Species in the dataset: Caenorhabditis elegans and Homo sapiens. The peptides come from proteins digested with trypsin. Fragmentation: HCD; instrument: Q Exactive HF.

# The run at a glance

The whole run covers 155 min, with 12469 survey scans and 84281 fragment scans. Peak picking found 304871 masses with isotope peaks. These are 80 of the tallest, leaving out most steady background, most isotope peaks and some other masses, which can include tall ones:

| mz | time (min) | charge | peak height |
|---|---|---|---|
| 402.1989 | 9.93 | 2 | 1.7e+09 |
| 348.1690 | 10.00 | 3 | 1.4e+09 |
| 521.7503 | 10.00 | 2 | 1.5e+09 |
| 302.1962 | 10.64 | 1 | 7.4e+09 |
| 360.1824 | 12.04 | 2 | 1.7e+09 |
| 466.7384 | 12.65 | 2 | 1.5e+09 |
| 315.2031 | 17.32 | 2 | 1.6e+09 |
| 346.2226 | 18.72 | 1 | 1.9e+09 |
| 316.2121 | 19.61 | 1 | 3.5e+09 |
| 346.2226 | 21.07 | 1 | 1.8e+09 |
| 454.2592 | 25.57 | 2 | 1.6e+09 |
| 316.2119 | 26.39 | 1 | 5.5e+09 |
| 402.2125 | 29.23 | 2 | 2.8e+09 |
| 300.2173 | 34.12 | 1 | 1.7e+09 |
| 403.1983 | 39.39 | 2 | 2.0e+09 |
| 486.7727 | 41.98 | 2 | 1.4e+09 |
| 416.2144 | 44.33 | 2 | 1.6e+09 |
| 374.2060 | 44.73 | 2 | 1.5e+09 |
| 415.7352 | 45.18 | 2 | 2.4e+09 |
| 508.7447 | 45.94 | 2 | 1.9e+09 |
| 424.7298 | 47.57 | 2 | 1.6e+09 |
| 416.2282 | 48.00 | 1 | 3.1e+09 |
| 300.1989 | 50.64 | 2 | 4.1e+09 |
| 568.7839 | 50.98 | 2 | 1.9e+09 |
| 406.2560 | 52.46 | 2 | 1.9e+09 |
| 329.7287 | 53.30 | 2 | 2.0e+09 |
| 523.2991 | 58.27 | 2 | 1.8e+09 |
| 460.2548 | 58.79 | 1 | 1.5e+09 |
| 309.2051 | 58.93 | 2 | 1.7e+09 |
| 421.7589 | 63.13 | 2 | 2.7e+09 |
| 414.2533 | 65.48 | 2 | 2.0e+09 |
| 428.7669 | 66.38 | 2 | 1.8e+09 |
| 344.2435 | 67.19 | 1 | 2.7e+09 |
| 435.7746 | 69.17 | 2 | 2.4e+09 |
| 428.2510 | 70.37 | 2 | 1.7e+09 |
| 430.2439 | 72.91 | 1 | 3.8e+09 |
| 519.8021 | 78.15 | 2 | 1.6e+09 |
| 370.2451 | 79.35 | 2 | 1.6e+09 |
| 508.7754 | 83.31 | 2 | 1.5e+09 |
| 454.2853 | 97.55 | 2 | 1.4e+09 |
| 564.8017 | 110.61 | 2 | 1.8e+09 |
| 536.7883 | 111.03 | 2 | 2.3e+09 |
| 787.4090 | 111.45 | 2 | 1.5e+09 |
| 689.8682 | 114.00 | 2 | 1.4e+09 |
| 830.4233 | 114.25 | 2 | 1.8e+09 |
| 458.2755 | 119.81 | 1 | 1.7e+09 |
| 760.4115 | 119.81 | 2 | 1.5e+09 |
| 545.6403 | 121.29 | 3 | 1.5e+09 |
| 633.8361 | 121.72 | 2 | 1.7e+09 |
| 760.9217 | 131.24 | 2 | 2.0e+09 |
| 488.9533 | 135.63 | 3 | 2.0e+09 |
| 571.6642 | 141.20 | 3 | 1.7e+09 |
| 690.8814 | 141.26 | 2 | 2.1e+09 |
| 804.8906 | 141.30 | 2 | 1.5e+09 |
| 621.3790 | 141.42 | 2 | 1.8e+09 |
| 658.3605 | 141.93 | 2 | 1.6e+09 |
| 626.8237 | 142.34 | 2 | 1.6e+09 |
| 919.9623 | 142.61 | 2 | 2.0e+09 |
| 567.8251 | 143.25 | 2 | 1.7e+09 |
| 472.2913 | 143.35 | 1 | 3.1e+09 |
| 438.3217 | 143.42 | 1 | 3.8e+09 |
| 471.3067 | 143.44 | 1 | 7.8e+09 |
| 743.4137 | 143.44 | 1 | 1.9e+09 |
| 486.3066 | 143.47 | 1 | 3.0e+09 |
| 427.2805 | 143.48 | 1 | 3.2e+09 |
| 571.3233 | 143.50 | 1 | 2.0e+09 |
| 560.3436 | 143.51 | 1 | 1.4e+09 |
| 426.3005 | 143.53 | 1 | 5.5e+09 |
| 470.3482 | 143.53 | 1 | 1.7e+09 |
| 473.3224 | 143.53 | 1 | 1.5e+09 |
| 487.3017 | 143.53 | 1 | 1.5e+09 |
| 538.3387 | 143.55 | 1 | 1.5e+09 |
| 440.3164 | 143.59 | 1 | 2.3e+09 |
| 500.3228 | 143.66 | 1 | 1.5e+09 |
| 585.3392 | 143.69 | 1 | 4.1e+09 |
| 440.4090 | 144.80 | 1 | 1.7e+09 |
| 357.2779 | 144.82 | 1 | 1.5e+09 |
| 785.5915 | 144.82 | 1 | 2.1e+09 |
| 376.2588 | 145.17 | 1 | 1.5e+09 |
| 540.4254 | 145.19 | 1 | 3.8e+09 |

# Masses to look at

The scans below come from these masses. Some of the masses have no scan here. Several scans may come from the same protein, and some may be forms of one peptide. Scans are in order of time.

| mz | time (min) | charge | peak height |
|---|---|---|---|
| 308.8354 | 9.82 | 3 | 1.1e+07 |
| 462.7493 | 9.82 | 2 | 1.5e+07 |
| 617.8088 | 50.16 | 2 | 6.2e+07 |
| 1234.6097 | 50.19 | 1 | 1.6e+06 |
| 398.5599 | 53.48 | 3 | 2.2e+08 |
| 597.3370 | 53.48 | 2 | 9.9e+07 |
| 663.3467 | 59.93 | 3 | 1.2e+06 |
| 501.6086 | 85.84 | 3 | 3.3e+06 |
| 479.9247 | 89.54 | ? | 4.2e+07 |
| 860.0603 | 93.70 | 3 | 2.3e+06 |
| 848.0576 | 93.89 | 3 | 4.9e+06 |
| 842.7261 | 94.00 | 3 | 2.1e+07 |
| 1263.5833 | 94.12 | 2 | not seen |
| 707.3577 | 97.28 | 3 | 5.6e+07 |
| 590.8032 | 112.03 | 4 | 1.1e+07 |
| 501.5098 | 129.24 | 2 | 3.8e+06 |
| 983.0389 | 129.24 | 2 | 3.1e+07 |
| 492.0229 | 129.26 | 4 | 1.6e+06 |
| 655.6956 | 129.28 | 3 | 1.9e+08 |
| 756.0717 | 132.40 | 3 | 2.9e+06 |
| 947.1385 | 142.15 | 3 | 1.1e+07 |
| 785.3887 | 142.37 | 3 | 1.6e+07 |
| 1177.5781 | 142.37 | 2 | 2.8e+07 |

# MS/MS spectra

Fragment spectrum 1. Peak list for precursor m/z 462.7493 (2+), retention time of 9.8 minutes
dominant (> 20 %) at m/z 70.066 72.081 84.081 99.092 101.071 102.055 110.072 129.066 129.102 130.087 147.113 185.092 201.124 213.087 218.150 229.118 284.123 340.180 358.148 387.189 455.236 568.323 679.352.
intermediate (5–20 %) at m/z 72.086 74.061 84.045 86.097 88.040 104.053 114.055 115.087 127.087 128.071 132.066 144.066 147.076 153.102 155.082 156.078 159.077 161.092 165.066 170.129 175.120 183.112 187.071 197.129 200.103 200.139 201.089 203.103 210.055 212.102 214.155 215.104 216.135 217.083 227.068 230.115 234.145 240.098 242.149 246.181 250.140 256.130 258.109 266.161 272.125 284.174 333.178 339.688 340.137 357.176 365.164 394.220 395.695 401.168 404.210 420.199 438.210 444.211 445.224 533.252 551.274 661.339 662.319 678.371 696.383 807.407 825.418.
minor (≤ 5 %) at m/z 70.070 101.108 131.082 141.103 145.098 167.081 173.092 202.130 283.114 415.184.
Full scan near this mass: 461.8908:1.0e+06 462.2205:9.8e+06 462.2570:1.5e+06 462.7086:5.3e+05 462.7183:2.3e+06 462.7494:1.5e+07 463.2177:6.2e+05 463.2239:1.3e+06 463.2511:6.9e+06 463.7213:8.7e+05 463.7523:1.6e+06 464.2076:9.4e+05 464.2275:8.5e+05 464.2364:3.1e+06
Fragment ions: 72.081 is imm V, 201.124 is a2, 147.113 is y1, 129.102 is y1-H2O, 110.072 is imm H, 101.071 is imm Q, 84.081 is imm K-NH3, 229.118 is b2, 130.087 is y1-NH3, 455.236 is y4, 568.323 is y5, 102.055 is imm E, 340.180 is y6-NH3++, 679.352 is y6-NH3, 284.174 is y2, 86.097 is imm L/I, 404.210 is y7-H2O++, 84.045 is imm E-H2O, 357.176 is b3, 825.418 is y7, 266.161 is y2-H2O, 696.383 is y6, 807.407 is y7-H2O, 438.210 is y4-NH3, 101.108 is imm K
First choice: VEQLGNHK 99%

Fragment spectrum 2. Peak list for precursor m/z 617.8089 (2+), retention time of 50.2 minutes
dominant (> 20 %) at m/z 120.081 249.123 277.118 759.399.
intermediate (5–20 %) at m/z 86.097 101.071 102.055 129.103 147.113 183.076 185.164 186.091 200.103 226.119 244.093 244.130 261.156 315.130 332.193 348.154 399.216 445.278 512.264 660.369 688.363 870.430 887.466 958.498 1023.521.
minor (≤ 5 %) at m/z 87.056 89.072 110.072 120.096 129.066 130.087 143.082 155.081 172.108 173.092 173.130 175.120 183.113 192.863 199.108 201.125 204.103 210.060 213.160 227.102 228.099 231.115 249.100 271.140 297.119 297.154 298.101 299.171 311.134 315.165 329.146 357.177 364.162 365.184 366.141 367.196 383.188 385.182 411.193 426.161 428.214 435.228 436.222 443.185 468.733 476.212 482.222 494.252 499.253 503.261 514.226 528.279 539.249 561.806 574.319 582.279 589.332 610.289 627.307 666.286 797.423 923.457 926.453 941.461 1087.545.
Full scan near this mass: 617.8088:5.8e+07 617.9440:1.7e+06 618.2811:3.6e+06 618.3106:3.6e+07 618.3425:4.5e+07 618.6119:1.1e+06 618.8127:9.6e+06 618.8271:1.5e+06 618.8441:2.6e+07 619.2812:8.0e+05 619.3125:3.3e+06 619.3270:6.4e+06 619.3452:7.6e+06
Fragment ions: 120.081 is imm F, 249.123 is a2, 277.118 is b2, 759.399 is y7, 958.498 is y9, 332.193 is y3, 261.156 is y2, 200.103 is int AQ, 129.103 is y1-H2O, 688.363 is y6, 315.130 is int ANE, 445.278 is y4, 86.097 is imm L/I, 102.055 is imm E, 348.154 is b3, 147.113 is y1, 101.071 is imm Q, 887.466 is y8, 244.093 is int NE, 870.430 is y8-NH3, 244.130 is y2-NH3, 311.134 is int EAQ-H2O, 271.140 is int AQA, 428.214 is int ANEL, 357.177 is int NEL, 435.228 is y8-H2O++, 574.319 is y5, 130.087 is y1-NH3, 315.165 is y3-NH3, 297.119 is int ANE-H2O, 1087.545 is y10, 329.146 is int EAQ, 476.212 is b4, 941.461 is y9-NH3, 385.182 is int AQAN, 172.108 is int AQ-CO, 87.056 is imm N, 299.171 is int LAN
First choice: FEAQANELANK 99%
Probable second peptide in the scan: LVPEHAAELTR, 2+, precursor 618.34. Ions: 175.120 is y1, 213.160 is b2, 589.332 is y5, 660.369 is y6, 797.423 is y7, 1023.521 is y9

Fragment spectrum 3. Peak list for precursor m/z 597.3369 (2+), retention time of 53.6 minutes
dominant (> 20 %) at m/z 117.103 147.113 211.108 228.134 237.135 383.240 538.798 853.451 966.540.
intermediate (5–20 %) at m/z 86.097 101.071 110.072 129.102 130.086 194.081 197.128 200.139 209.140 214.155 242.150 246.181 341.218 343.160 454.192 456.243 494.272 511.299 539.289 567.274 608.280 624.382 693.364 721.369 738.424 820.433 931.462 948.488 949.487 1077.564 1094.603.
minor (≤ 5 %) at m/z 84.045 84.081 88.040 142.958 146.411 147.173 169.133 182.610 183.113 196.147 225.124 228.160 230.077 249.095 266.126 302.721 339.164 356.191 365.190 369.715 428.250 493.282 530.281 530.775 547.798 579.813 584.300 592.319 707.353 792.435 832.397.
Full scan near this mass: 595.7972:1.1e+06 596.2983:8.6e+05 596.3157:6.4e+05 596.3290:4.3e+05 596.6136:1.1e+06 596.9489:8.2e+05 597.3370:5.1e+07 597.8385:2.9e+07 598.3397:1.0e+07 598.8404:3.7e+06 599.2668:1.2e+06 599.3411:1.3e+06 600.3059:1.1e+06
Fragment ions: 228.134 is b2, 966.540 is y8, 211.108 is b2-NH3, 383.240 is y3, 853.451 is y7, 538.798 is y9-H2O++, 147.113 is y1, 237.135 is int HV, 738.424 is y6, 539.289 is y9-NH3++, 110.072 is imm H, 246.181 is y2, 1077.564 is y9-NH3, 86.097 is imm L/I, 624.382 is y5, 343.160 is int LDN, 101.071 is imm Q, 200.139 is a2, 511.299 is y4, 214.155 is int QL-CO, 456.243 is b4, 130.086 is y1-NH3, 209.140 is int HV-CO, 341.218 is b3, 129.102 is y1-H2O, 948.488 is b8, 931.462 is b8-NH3, 1094.603 is y9, 494.272 is y4-NH3, 242.150 is int QL, 266.126 is int QH, 84.081 is imm K-NH3, 369.715 is y6++, 84.045 is imm Q-NH3, 230.077 is int DN, 547.798 is y9++, 88.040 is imm D, 356.191 is int NLQ, 428.250 is a4
First choice: VQLDNLQHVK 99%

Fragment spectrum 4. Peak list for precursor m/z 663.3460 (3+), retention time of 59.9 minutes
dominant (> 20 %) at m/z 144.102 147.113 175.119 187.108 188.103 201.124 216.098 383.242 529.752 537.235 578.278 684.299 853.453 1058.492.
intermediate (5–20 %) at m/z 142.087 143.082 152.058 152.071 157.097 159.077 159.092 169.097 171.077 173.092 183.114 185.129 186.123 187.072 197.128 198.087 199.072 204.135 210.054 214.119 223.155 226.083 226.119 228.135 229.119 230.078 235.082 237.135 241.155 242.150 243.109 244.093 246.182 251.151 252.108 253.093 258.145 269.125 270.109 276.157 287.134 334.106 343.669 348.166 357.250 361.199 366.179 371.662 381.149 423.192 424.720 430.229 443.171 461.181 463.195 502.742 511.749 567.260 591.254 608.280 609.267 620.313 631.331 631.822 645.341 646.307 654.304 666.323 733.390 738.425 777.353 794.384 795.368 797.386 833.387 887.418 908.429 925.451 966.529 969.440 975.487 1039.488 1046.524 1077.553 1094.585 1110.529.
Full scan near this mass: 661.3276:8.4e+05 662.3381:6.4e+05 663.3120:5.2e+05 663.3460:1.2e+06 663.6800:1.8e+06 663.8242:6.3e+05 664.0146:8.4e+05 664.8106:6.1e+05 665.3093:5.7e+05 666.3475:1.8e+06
Compared with scan 3, this peptide measures about 794.36 Da heavier. The peaks in common include scan 3's y1, y2, y3, y6, y7, y8 and y9.
Fragment ions: 147.113 is y1, 201.124 is a2, 853.453 is y7, 383.242 is y3, 777.353 is b6-H2O, 966.529 is y8, 463.195 is b4-H2O, 366.179 is b3, 361.199 is y6-NH3++, 502.742 is b8-H2O++, 229.119 is b2, 609.267 is b5, 591.254 is b5-H2O, 738.425 is y6, 511.749 is b8++, 795.368 is b6, 348.166 is b3-H2O, 246.182 is y2, 794.384 is b13-H2O++, 1077.553 is y9-NH3, 1094.585 is y9, 381.149 is int HDQ
First choice: EVHDQK(cm)VQLDNLQHVK 75%

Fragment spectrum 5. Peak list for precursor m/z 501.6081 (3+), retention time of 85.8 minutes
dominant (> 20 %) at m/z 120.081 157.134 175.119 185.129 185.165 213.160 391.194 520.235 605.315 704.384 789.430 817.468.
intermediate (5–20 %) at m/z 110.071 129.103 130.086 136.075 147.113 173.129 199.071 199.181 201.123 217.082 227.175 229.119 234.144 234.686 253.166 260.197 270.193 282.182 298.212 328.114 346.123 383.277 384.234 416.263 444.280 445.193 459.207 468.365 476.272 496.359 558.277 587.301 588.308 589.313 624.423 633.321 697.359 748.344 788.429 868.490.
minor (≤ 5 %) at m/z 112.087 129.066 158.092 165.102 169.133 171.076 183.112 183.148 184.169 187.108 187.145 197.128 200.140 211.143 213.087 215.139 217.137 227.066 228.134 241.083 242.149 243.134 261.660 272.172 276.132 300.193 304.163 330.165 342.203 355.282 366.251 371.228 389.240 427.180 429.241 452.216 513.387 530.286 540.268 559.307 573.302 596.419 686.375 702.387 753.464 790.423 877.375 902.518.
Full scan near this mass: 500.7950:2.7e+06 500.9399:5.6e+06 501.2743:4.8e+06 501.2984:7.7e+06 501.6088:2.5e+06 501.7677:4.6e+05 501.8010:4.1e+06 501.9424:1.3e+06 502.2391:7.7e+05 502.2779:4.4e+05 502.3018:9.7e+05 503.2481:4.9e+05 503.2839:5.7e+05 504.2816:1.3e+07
Fragment ions: 520.235 is y4, 391.194 is y3, 175.119 is y1, 496.359 is b4, 868.490 is b7, 633.321 is y5, 270.193 is b2, 253.166 is b2-NH3, 624.423 is b5, 748.344 is y6, 468.365 is a4, 383.277 is b3, 158.092 is y1-NH3, 112.087 is imm R-NH3, 355.282 is a3, 366.251 is b3-NH3, 753.464 is b6, 304.163 is y2
First choice: IRLLQEDLESER with an M+2 precursor 99%

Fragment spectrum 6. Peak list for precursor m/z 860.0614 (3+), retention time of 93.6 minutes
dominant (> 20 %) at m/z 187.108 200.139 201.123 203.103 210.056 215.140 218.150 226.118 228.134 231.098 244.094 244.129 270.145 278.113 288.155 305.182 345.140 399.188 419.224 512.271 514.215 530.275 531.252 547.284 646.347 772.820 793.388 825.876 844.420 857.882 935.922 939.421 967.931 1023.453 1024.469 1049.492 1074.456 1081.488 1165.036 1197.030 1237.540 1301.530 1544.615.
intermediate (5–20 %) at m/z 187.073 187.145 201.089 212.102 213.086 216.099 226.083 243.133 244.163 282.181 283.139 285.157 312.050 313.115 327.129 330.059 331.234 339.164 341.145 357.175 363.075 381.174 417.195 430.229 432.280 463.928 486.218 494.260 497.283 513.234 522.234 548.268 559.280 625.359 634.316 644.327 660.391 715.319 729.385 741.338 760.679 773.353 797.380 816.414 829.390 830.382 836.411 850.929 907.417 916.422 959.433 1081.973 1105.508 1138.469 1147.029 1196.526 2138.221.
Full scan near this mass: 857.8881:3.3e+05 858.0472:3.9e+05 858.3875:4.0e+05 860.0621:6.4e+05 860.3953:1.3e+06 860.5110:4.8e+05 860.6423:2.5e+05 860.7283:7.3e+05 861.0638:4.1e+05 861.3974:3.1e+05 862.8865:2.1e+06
Fragment ions: 187.108 is b2, 967.931 is y17++, 345.140 is int TEN, 935.922 is y17-CH4SO++, 201.123 is y2-NH3, 419.224 is y4, 288.155 is b3, 547.284 is y5, 1024.469 is y18++, 1301.530 is y11, 200.139 is y2-H2O, 1197.030 is y21++ isotope, 939.421 is y16++, 270.145 is b3-H2O, 305.182 is y3, 1049.492 is y19-CH4SO++, 646.347 is y6, 1023.453 is y9, 1237.540 is y22-NH3++, 1081.488 is y19++, 218.150 is y2, 793.388 is y7, 844.420 is y8-CH4SO, 399.188 is b4-H2O, 514.215 is b5-NH3, 857.882 is y15++, 278.113 is int GYG, 1196.526 is y21++, 1138.469 is y10, 907.417 is y16-CH4SO++, 513.234 is b5-H2O, 644.327 is b6, 285.157 is int NIG, 729.385 is y7-CH4SO, 715.319 is y12++, 327.129 is int TEN-H2O, 417.195 is b4, 357.175 is int ENI, 339.164 is int ENI-H2O
First choice: SVTENIGYGLDKYDDDM(ox)VQNSAK 99%

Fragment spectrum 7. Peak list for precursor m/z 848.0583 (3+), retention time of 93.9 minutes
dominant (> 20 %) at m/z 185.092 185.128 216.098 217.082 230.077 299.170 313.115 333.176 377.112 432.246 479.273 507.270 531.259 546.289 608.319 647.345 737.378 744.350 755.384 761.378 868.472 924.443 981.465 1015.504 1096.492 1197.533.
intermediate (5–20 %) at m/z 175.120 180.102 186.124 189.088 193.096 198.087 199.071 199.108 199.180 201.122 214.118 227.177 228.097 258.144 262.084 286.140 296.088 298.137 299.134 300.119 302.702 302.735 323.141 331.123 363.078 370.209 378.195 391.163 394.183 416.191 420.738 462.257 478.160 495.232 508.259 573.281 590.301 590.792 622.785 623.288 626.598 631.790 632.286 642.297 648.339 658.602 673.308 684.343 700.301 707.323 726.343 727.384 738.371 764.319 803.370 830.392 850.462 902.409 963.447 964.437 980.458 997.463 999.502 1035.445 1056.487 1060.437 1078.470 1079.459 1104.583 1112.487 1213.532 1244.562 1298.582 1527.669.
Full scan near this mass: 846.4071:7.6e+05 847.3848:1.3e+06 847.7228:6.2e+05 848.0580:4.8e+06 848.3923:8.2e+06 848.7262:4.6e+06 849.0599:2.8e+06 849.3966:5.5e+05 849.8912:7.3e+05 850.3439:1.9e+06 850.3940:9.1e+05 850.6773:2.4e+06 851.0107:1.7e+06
Fragment ions: 333.176 is y3, 761.378 is y7, 981.465 is y9, 1096.492 is y10, 868.472 is b8, 755.384 is b7, 1197.533 is y11, 647.345 is y6, 432.246 is y4, 546.289 is y5, 608.319 is b6, 216.098 is int NT, 737.378 is b7-H2O, 185.128 is b2, 507.270 is b5, 479.273 is a5, 1015.504 is b9, 313.115 is int NDT-H2O, 924.443 is y8, 377.112 is int M(ox)ND, 230.077 is int ND, 299.170 is b3, 744.350 is y7-NH3, 217.082 is int DT, 1298.582 is y12, 1244.562 is b11, 262.084 is int M(ox)N, 258.144 is y2-H2O, 964.437 is y9-NH3, 738.371 is b7-NH3, 673.308 is b12++, 186.124 is int NV-CO, 590.301 is b6-H2O, 623.288 is b11++ isotope, 1079.459 is y10-NH3, 727.384 is a7, 508.259 is b9++, 622.785 is b11++, 286.140 is int VGE, 764.319 is y14++, 199.071 is int DT-H2O, 214.118 is int NV, 331.123 is int NDT, 1078.470 is y10-H2O, 850.462 is b8-H2O, 370.209 is b4, 189.088 is int DT-CO, 1527.669 is y14, 198.087 is int NT-H2O, 963.447 is y9-H2O, 478.160 is int M(ox)NDT, 378.195 is b7++, 707.323 is y13++, 394.183 is int ANAH
First choice: LANAHTFIM(ox)NDTTDGYNTNVGEK 99%

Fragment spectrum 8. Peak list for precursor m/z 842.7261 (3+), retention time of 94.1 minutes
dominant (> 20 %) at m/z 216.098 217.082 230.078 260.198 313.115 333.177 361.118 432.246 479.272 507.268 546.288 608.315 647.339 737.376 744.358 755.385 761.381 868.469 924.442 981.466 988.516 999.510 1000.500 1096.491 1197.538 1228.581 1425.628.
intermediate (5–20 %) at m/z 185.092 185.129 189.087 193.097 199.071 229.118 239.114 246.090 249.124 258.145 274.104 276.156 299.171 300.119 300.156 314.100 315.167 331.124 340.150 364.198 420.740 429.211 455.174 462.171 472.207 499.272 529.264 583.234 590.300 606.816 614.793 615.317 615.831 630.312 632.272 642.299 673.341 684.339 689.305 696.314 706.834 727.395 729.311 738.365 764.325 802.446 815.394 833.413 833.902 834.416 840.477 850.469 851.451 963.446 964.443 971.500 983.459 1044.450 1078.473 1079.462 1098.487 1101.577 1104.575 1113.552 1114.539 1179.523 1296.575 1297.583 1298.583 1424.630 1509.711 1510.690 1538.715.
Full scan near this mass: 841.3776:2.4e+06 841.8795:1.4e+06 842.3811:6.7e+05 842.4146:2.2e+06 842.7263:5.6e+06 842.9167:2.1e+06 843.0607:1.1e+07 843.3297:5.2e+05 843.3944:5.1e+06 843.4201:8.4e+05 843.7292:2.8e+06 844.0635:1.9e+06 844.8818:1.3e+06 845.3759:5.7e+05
Against scan 7, the neutral mass is about 16.00 Da lighter. Recurring here: scan 7's y6, y7, y8, y9, y10, y11, y12 and y14++. Moved by the same mass, divided by the ion's charge: that scan's b9 to 999.510, b11 to 1228.581, b11++ to 614.793.
Fragment ions: 981.466 is y9, 333.177 is y3, 868.469 is b8, 761.381 is y7, 1096.491 is y10, 755.385 is b7, 1197.538 is y11, 432.246 is y4, 647.339 is y6, 999.510 is b9, 608.315 is b6, 546.288 is y5, 737.376 is b7-H2O, 507.268 is b5, 924.442 is y8, 217.082 is int DT, 230.078 is int ND, 361.118 is int MND, 479.272 is a5, 1228.581 is b11, 744.358 is y7-NH3, 216.098 is int NT, 313.115 is int NDT-H2O, 1298.583 is y12, 840.477 is a8, 185.129 is b2, 1113.552 is b10, 246.090 is int MN, 1079.462 is y10-NH3, 258.145 is y2-H2O, 299.171 is b3, 964.443 is y9-NH3, 590.300 is b6-H2O, 274.104 is int TDG, 189.087 is int DT-CO, 1179.523 is y11-H2O, 1078.473 is y10-H2O, 331.124 is int NDT, 276.156 is y2, 199.071 is int DT-H2O, 429.211 is int NTNV, 614.793 is b11++, 239.114 is int HT, 529.264 is y5-NH3, 249.124 is int TF, 630.312 is y6-NH3, 706.834 is b13-H2O++, 963.446 is y9-H2O, 315.167 is y3-H2O, 764.325 is y14++
First choice: LANAHTFIMNDTTDGYNTNVGEK 99%

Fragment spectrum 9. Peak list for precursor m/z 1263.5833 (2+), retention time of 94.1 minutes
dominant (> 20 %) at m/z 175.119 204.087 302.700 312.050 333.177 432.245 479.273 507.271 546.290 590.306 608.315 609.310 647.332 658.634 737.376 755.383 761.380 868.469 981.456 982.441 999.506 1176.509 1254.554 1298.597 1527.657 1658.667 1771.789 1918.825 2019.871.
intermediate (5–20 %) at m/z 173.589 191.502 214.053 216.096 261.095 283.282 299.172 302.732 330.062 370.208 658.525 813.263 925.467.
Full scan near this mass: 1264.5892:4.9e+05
The same neutral mass as scan 8, at another charge and at about the same time. Shared peaks include that scan's b9, y3, y4, y5, y6, y7, y9 and y12.
Fragment ions: 333.177 is y3, 479.273 is a5, 981.456 is y9, 507.271 is b5, 608.315 is b6, 868.469 is b8, 755.383 is b7, 432.245 is y4, 647.332 is y6, 1658.667 is y15, 1918.825 is y17, 1254.554 is precursor-H2O++, 761.380 is y7, 999.506 is b9, 590.306 is b6-H2O, 982.441 is b18-NH3++, 1771.789 is y16, 1527.657 is y14, 737.376 is b7-H2O, 546.290 is y5, 2019.871 is y18, 1298.597 is y12, 216.096 is int NT, 370.208 is b4, 299.172 is b3
First choice: LANAHTFIMNDTTDGYNTNVGEK 99%

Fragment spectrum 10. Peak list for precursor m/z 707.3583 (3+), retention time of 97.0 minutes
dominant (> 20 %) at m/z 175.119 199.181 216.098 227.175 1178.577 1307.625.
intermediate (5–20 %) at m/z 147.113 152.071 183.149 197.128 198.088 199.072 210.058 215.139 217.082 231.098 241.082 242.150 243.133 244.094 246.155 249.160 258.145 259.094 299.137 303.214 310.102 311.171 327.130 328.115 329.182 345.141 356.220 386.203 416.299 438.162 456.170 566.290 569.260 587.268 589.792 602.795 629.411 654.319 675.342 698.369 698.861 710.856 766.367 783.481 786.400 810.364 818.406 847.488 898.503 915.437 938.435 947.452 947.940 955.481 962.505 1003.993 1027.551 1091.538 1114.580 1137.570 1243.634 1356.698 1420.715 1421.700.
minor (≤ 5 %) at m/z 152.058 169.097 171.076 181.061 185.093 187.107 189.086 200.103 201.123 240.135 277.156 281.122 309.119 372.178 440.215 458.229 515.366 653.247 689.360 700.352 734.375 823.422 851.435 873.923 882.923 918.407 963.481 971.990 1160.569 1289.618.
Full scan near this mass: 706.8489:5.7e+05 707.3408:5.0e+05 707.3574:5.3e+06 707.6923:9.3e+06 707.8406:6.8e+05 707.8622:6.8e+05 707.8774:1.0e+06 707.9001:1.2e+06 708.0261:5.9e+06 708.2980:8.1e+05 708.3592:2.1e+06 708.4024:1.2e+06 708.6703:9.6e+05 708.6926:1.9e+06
Fragment ions: 199.181 is a2, 227.175 is b2, 1178.577 is y10, 1307.625 is y11, 1114.580 is y10-CH4SO, 147.113 is y1, 327.130 is int ESQ-H2O, 1243.634 is y11-CH4SO, 847.488 is y7, 947.452 is y16++, 1420.715 is y12, 654.319 is y11++, 416.299 is y3, 710.856 is y12++, 962.505 is y8, 303.214 is y2, 783.481 is y7-CH4SO, 786.400 is y14-CH4SO++, 766.367 is y13-NH3++, 818.406 is y14++, 356.220 is b3, 589.792 is y10++, 329.182 is int SQL, 345.141 is int ESQ, 311.171 is int SQL-H2O, 1091.538 is y9, 629.411 is y5, 938.435 is y16-H2O++, 1027.551 is y9-CH4SO, 1003.993 is y17++, 372.178 is int LEE, 1289.618 is y11-H2O, 882.923 is y15++, 700.352 is b6, 873.923 is y15-H2O++, 971.990 is y17-CH4SO++, 515.366 is y4, 1160.569 is y10-H2O
First choice: LLEESQLESEDAM(ox)NVLRK 99%

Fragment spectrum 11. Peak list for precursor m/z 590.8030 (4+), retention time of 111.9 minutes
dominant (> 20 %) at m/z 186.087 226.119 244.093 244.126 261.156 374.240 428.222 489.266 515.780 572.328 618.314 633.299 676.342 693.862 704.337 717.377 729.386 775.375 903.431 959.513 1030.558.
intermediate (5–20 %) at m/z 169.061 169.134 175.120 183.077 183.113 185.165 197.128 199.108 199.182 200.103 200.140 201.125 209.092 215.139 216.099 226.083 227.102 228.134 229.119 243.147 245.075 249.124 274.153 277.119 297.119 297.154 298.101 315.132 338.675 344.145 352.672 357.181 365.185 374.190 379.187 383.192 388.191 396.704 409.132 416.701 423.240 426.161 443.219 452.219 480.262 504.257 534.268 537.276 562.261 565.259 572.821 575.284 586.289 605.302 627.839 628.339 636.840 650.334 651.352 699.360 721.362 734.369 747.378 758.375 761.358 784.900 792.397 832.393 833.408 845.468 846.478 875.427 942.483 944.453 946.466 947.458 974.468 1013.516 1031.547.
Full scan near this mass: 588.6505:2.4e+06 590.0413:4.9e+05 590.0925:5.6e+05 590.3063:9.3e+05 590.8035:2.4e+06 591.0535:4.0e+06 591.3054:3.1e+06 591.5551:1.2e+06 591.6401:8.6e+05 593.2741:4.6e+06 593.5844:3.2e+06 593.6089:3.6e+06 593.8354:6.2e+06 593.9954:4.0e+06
Fragment ions: 704.337 is b6, 775.375 is b7, 261.156 is y2, 717.377 is y6, 244.093 is int NE, 903.431 is b8, 1030.558 is y9, 618.314 is y5, 676.342 is a6, 428.222 is b4, 186.087 is int AN, 374.240 is y3, 959.513 is y8, 729.386 is y13++, 572.328 is y10++, 489.266 is y4, 515.780 is y9++, 693.862 is y12++, 244.126 is a3, 243.147 is y2-H2O, 200.103 is int AQ, 562.261 is int ERFE, 201.125 is int VE-CO, 315.132 is int ANE, 747.378 is a7, 352.672 is b6++, 388.191 is b7++, 845.468 is y7, 636.840 is y11++, 699.360 is y6-H2O, 216.099 is int NE-CO, 297.119 is int ANE-H2O, 1013.516 is y9-NH3, 229.119 is int VE, 228.134 is int LN, 452.219 is b8++, 758.375 is b14++, 480.262 is y8++, 974.468 is b9, 226.083 is int NE-H2O, 423.240 is y7++, 200.140 is int LN-CO, 344.145 is int VED, 628.339 is y11-NH3++, 627.839 is y11-H2O++, 504.257 is int AERF, 784.900 is y14-NH3++, 277.119 is int FE, 443.219 is b8-H2O++, 245.075 is int ED, 249.124 is int FE-CO, 379.187 is b7-H2O++, 942.483 is y8-NH3
First choice: AAERFEAQANELANKVEDLNK 99%

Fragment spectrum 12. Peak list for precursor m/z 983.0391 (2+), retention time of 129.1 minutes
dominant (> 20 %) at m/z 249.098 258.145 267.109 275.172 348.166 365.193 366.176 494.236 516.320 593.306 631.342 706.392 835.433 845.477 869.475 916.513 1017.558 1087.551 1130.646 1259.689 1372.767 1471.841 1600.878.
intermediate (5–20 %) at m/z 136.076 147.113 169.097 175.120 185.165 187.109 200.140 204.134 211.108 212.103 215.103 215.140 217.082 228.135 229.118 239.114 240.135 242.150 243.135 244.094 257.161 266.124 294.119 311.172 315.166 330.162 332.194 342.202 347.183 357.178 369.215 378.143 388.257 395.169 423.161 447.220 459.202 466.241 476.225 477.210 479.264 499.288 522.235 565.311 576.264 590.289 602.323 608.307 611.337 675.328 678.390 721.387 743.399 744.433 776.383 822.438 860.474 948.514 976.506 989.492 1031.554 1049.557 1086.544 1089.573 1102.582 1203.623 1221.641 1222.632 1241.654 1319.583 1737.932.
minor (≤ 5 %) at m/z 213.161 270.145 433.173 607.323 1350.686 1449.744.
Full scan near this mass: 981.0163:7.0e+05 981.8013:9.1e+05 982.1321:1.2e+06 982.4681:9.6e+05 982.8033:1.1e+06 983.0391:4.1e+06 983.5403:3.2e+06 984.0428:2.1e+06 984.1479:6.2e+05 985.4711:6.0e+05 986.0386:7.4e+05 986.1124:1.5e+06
Fragment ions: 494.236 is b4, 365.193 is b3, 593.306 is b5, 267.109 is int HE, 1372.767 is y12, 1259.689 is y11, 1017.558 is y9, 366.176 is int HEV, 1471.841 is y13, 706.392 is b6, 631.342 is y5, 835.433 is b7, 516.320 is y4, 1130.646 is y10, 869.475 is y15++, 1600.878 is y14, 348.166 is b3-NH3, 916.513 is y8, 258.145 is y2-NH3, 845.477 is y7, 275.172 is y2, 249.098 is int HE-H2O, 388.257 is y3, 948.514 is b8, 147.113 is y1, 499.288 is y4-NH3, 744.433 is y6, 228.135 is b2, 257.161 is y2-H2O, 466.241 is b8-NH3++, 479.264 is int HEVI, 565.311 is a5, 477.210 is b4-NH3, 244.094 is int DQ, 239.114 is int HE-CO, 347.183 is b3-H2O, 242.150 is int QL, 357.178 is int IDQ, 602.323 is b11-H2O++, 1102.582 is b10-H2O, 229.118 is int EV, 1203.623 is b11-H2O, 1049.557 is b9, 395.169 is int QHE, 243.135 is int IE, 266.124 is int QH, 1031.554 is b9-H2O, 211.108 is b2-NH3, 611.337 is b11++, 476.225 is b4-H2O, 1737.932 is y15, 215.140 is int LT, 185.165 is int VI-CO, 342.202 is int EVI, 200.140 is a2, 1221.641 is b11, 860.474 is y15-H2O++, 678.390 is a6, 1449.744 is b13, 213.161 is int VI
First choice: VQHEVIELTATIDQLQK 99%

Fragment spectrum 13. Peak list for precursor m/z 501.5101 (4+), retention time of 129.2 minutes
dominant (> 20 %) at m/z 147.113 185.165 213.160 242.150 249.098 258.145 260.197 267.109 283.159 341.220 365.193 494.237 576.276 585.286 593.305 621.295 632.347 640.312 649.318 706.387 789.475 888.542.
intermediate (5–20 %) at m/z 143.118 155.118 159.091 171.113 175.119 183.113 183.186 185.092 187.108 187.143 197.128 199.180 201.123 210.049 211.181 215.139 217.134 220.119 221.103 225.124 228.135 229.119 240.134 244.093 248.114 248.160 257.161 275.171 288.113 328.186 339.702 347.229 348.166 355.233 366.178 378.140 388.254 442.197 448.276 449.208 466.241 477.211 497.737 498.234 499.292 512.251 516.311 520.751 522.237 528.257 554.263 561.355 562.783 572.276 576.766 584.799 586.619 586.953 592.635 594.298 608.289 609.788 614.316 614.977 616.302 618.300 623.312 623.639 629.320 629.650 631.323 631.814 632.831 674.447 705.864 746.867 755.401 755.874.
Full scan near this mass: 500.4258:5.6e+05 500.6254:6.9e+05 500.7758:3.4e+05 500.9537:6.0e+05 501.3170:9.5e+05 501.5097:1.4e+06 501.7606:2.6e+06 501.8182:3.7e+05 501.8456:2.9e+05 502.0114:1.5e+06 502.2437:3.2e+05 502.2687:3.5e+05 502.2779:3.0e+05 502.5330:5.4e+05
Against scan 12, this peptide measures about 37.95 Da heavier. The peaks in common include scan 12's b3, b4, b5, b6, y1, y2, y3 and y4.
Fragment ions: 147.113 is y1, 494.237 is b4, 593.305 is b5, 649.318 is y11++, 258.145 is y2-NH3, 365.193 is b3, 640.312 is y11-H2O++, 706.387 is b6, 576.276 is b5-NH3, 584.799 is y10++, 257.161 is y2-H2O, 366.178 is int HEV, 348.166 is b3-NH3, 388.254 is y3, 528.257 is y9++, 592.635 is y15+++, 516.311 is y4, 275.171 is y2, 499.292 is y4-NH3, 228.135 is b2, 755.401 is y13++, 705.864 is y12++, 466.241 is a4, 477.211 is b4-NH3
First choice: VQHEVIELTATIDQLQK + a calcium ion in place of two protons (+37.947 Da) (site open) 90%

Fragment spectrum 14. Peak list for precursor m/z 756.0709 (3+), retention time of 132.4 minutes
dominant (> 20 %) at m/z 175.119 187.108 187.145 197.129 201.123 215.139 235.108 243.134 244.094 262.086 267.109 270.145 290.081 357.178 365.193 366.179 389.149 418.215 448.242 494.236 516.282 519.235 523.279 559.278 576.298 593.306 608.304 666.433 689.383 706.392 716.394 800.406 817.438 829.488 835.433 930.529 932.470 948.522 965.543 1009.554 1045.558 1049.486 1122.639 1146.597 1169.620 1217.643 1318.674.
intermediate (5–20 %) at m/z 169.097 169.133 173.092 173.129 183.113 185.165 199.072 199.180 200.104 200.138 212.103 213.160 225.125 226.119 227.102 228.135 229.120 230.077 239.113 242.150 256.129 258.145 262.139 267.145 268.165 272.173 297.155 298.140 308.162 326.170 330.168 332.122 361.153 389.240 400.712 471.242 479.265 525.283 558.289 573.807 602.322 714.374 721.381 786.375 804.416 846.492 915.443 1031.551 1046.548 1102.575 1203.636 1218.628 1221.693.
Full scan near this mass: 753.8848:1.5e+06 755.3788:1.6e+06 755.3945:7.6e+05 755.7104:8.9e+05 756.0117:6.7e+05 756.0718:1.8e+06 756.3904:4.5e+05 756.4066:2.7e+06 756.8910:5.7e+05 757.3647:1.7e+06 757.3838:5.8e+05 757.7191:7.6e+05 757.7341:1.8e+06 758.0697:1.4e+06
Against scan 12, this peptide measures about 301.13 Da heavier. Recurring here: that scan's b2, b3, b4, b5, b6, b7 and b8. Moved by the same mass: that scan's y1 to 448.242 (y3 here), y2 to 576.298 (y4 here), y3 to 689.383 (y5 here), y4 to 817.438 (y6 here), y5 to 932.470 (y7 here).
Fragment ions: 932.470 is y7, 835.433 is b7, 593.306 is b5, 187.145 is int LT-CO, 494.236 is b4, 215.139 is int LT, 706.392 is b6, 448.242 is y3, 1045.558 is y8, 1146.597 is y9, 689.383 is y5, 716.394 is y12++, 948.522 is b8, 244.094 is int DQ, 576.298 is y4, 1217.643 is y10, 243.134 is int IE, 516.282 is b9-H2O++, 817.438 is y6, 197.129 is int LT-H2O, 201.123 is int EV-CO, 357.178 is int IDQ, 267.109 is int HE, 559.278 is y4-NH3, 1318.674 is y11, 800.406 is y6-NH3, 366.179 is int HEV, 523.279 is y8++, 418.215 is b7++, 365.193 is b3, 173.092 is int TA, 297.155 is b5++, 1031.551 is b9-H2O, 228.135 is b2, 185.165 is int VI-CO, 242.150 is int QL, 262.139 is y2, 229.120 is int EV, 915.443 is y7-NH3, 525.283 is b9++, 558.289 is y4-H2O, 471.242 is int EVIE, 330.168 is int TID, 1203.636 is b11-H2O, 573.807 is y9++, 225.125 is int IE-H2O, 200.138 is a2, 213.160 is int VI, 602.322 is b11-H2O++, 1102.575 is b10-H2O, 400.712 is y6-NH3++, 239.113 is int HE-CO
First choice: VQHEVIELTATIDQLQK(cm)DK 75%

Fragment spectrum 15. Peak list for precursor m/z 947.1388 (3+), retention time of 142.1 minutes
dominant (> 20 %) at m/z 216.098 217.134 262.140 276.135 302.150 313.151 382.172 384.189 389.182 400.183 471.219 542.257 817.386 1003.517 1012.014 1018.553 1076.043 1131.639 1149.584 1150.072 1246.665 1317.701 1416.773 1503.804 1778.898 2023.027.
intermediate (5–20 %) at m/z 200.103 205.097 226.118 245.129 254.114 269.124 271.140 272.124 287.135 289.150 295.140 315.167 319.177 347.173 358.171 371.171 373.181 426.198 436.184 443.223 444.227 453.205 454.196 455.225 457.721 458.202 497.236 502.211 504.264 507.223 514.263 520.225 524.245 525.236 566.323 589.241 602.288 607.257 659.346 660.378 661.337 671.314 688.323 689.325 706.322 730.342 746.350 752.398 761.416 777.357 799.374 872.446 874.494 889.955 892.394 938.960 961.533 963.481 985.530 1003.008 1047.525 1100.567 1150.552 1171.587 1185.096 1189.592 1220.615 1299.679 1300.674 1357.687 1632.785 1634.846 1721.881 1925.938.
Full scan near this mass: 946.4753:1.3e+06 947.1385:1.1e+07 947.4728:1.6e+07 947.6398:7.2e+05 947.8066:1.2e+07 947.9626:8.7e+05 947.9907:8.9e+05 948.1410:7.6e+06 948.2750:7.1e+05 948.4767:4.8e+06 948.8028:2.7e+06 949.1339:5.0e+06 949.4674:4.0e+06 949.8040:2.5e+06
Fragment ions: 1012.014 is y19++, 1317.701 is y12, 1018.553 is y9, 1131.639 is y10, 817.386 is b9, 1246.665 is y11, 1503.804 is y14, 471.219 is b5, 400.183 is b4, 313.151 is int PSQ, 302.150 is int PFG, 2023.027 is y19, 1149.584 is y22++, 542.257 is b6, 1416.773 is y13, 276.135 is int AFG, 216.098 is int SQ, 217.134 is int PF-CO, 1076.043 is y21++, 1778.898 is y17, 389.182 is int PFGS, 382.172 is b4-H2O, 1003.517 is y19-H2O++ isotope, 262.140 is y2, 384.189 is int PSQA, 245.129 is int PF, 287.135 is int SQA, 254.114 is b3-H2O, 295.140 is int PSQ-H2O, 1634.846 is y15, 1185.096 is y23++, 271.140 is int QAA, 524.245 is b6-H2O, 889.955 is y17++, 799.374 is b9-H2O, 1003.008 is y19-H2O++, 761.416 is y6, 455.225 is int PSQAA, 689.325 is b7, 1047.525 is y20++, 961.533 is y8, 272.124 is b3, 566.323 is y10++, 514.263 is a6, 443.223 is a5, 1220.615 is y24++, 454.196 is b5-NH3, 1721.881 is y16, 200.103 is int QA, 347.173 is int AAFG, 453.205 is b5-H2O, 358.171 is int SQAA, 607.257 is int PFGSMS, 671.314 is b7-H2O, 746.350 is b8, 963.481 is y18++, 504.264 is y4, 874.494 is y7, 525.236 is b6-NH3, 520.225 is int PFGSM, 659.346 is y12++, 1300.674 is y12-NH3, 1299.679 is y12-H2O, 226.118 is int GAP, 205.097 is int FG, 752.398 is y14++, 269.124 is int SQA-H2O
First choice: SPSQAAFGAPFGSMSVADLGSLTRLEDK 99%

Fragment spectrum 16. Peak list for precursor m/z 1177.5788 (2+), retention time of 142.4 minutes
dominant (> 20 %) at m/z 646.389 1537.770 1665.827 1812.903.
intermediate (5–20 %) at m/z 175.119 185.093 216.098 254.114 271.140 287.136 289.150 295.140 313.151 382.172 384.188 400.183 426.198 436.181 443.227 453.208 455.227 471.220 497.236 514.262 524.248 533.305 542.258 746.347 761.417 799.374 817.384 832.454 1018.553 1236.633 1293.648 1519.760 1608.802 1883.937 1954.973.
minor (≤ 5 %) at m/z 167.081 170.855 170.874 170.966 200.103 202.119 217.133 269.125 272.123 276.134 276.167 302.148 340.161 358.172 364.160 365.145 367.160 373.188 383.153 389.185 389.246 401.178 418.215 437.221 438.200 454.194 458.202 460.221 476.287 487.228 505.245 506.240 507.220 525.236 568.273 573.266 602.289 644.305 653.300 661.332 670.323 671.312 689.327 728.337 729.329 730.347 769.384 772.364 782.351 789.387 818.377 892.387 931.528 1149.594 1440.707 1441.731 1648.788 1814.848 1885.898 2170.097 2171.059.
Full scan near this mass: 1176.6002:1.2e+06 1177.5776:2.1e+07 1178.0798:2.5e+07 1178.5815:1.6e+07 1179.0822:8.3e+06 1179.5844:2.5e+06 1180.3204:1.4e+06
Relative to scan 15, this peptide measures about 485.25 Da lighter. Recurring here: scan 15's b3, b4, b5, b6, b7, b8 and b9. Moved by the same mass: that scan's y6 to 276.167 (y2 here), y8 to 476.287 (y4 here), y9 to 533.305 (y5 here), y10 to 646.389 (y6 here), y11 to 761.417 (y7 here).
Fragment ions: 1537.770 is y15, 646.389 is y6, 1665.827 is y17, 1812.903 is y18, 313.151 is int PSQ, 1883.937 is y19, 471.220 is b5, 542.258 is b6, 400.183 is b4, 384.188 is int PSQA, 1293.648 is y13, 1608.802 is y16, 524.248 is b6-H2O, 533.305 is y5, 295.140 is int PSQ-H2O, 832.454 is y8, 455.227 is int PSQAA, 382.172 is b4-H2O, 185.093 is b2, 1954.973 is y20, 817.384 is b9, 254.114 is b3-H2O, 799.374 is b9-H2O, 1018.553 is y10, 1519.760 is y15-H2O, 271.140 is int QAA, 761.417 is y7, 514.262 is a6, 216.098 is int SQ, 175.119 is y1, 443.227 is a5, 453.208 is b5-H2O, 287.136 is int SQA, 1236.633 is y12, 746.347 is b8, 1149.594 is y11, 525.236 is b6-NH3, 689.327 is b7, 454.194 is b5-NH3, 1440.707 is y14, 728.337 is b8-H2O, 200.103 is int QA, 272.123 is b3, 276.167 is y2, 931.528 is y9, 671.312 is b7-H2O, 769.384 is y15++, 661.332 is a7, 358.172 is int SQAA, 389.185 is int PFGS, 789.387 is a9, 276.134 is int AFG, 373.188 is int FGAP, 269.125 is int SQA-H2O, 302.148 is int PFG, 476.287 is y4, 167.081 is b2-H2O, 383.153 is b4-NH3, 1648.788 is y17-NH3
First choice: SPSQAAFGAPFGSMSVADLGSLTR 99%

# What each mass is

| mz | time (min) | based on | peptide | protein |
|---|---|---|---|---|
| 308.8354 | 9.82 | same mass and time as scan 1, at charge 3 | VEQLGNHK | haf-9 |
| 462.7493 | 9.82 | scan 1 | VEQLGNHK | haf-9 |
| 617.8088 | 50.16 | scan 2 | FEAQANELANK | unc-15 |
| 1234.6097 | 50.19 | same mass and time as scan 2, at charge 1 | FEAQANELANK | unc-15 |
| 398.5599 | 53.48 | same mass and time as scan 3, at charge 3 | VQLDNLQHVK | unc-15 |
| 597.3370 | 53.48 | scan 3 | VQLDNLQHVK | unc-15 |
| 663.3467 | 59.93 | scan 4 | EVHDQK(cm)VQLDNLQHVK (uncertain) | unc-15, if the peptide is right |
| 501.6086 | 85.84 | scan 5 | IRLLQEDLESER with an M+2 precursor | unc-15 |
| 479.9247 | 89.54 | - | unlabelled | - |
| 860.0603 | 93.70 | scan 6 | SVTENIGYGLDKYDDDM(ox)VQNSAK | haf-9 |
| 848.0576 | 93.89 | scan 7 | LANAHTFIM(ox)NDTTDGYNTNVGEK | haf-9 |
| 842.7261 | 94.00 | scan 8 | LANAHTFIMNDTTDGYNTNVGEK | haf-9 |
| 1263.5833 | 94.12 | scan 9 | LANAHTFIMNDTTDGYNTNVGEK | haf-9 |
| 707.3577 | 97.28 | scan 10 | LLEESQLESEDAM(ox)NVLRK | unc-15 |
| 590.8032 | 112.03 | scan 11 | AAERFEAQANELANKVEDLNK | unc-15 |
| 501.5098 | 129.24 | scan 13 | VQHEVIELTATIDQLQK plus a calcium ion in place of two protons (+37.947 Da), site not determined | unc-15 |
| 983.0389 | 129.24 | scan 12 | VQHEVIELTATIDQLQK | unc-15 |
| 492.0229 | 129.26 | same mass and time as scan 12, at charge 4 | VQHEVIELTATIDQLQK | unc-15 |
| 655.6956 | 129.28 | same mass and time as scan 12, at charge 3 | VQHEVIELTATIDQLQK | unc-15 |
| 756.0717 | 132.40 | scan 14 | VQHEVIELTATIDQLQK(cm)DK (uncertain) | unc-15, if the peptide is right |
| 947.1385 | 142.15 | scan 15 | SPSQAAFGAPFGSMSVADLGSLTRLEDK | unc-15 |
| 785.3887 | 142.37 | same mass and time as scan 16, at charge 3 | SPSQAAFGAPFGSMSVADLGSLTR | unc-15 |
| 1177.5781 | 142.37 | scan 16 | SPSQAAFGAPFGSMSVADLGSLTR | unc-15 |

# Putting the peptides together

- Scans 1, 6, 7, 8 and 9: 3 peptides of ABC-type antigen peptide transporter (haf-9, O44897). These scans cover residues 613-658 and 737-744 of its 815 residues.
- Scans 2, 3, 5, 10, 11, 12, 13, 15 and 16: 8 peptides of Paramyosin (unc-15, P10567). These scans cover residues 14-53, 104-121, 151-167, 175-195 and 223-232 of its 872 residues. Scans 4 and 14 may belong here too.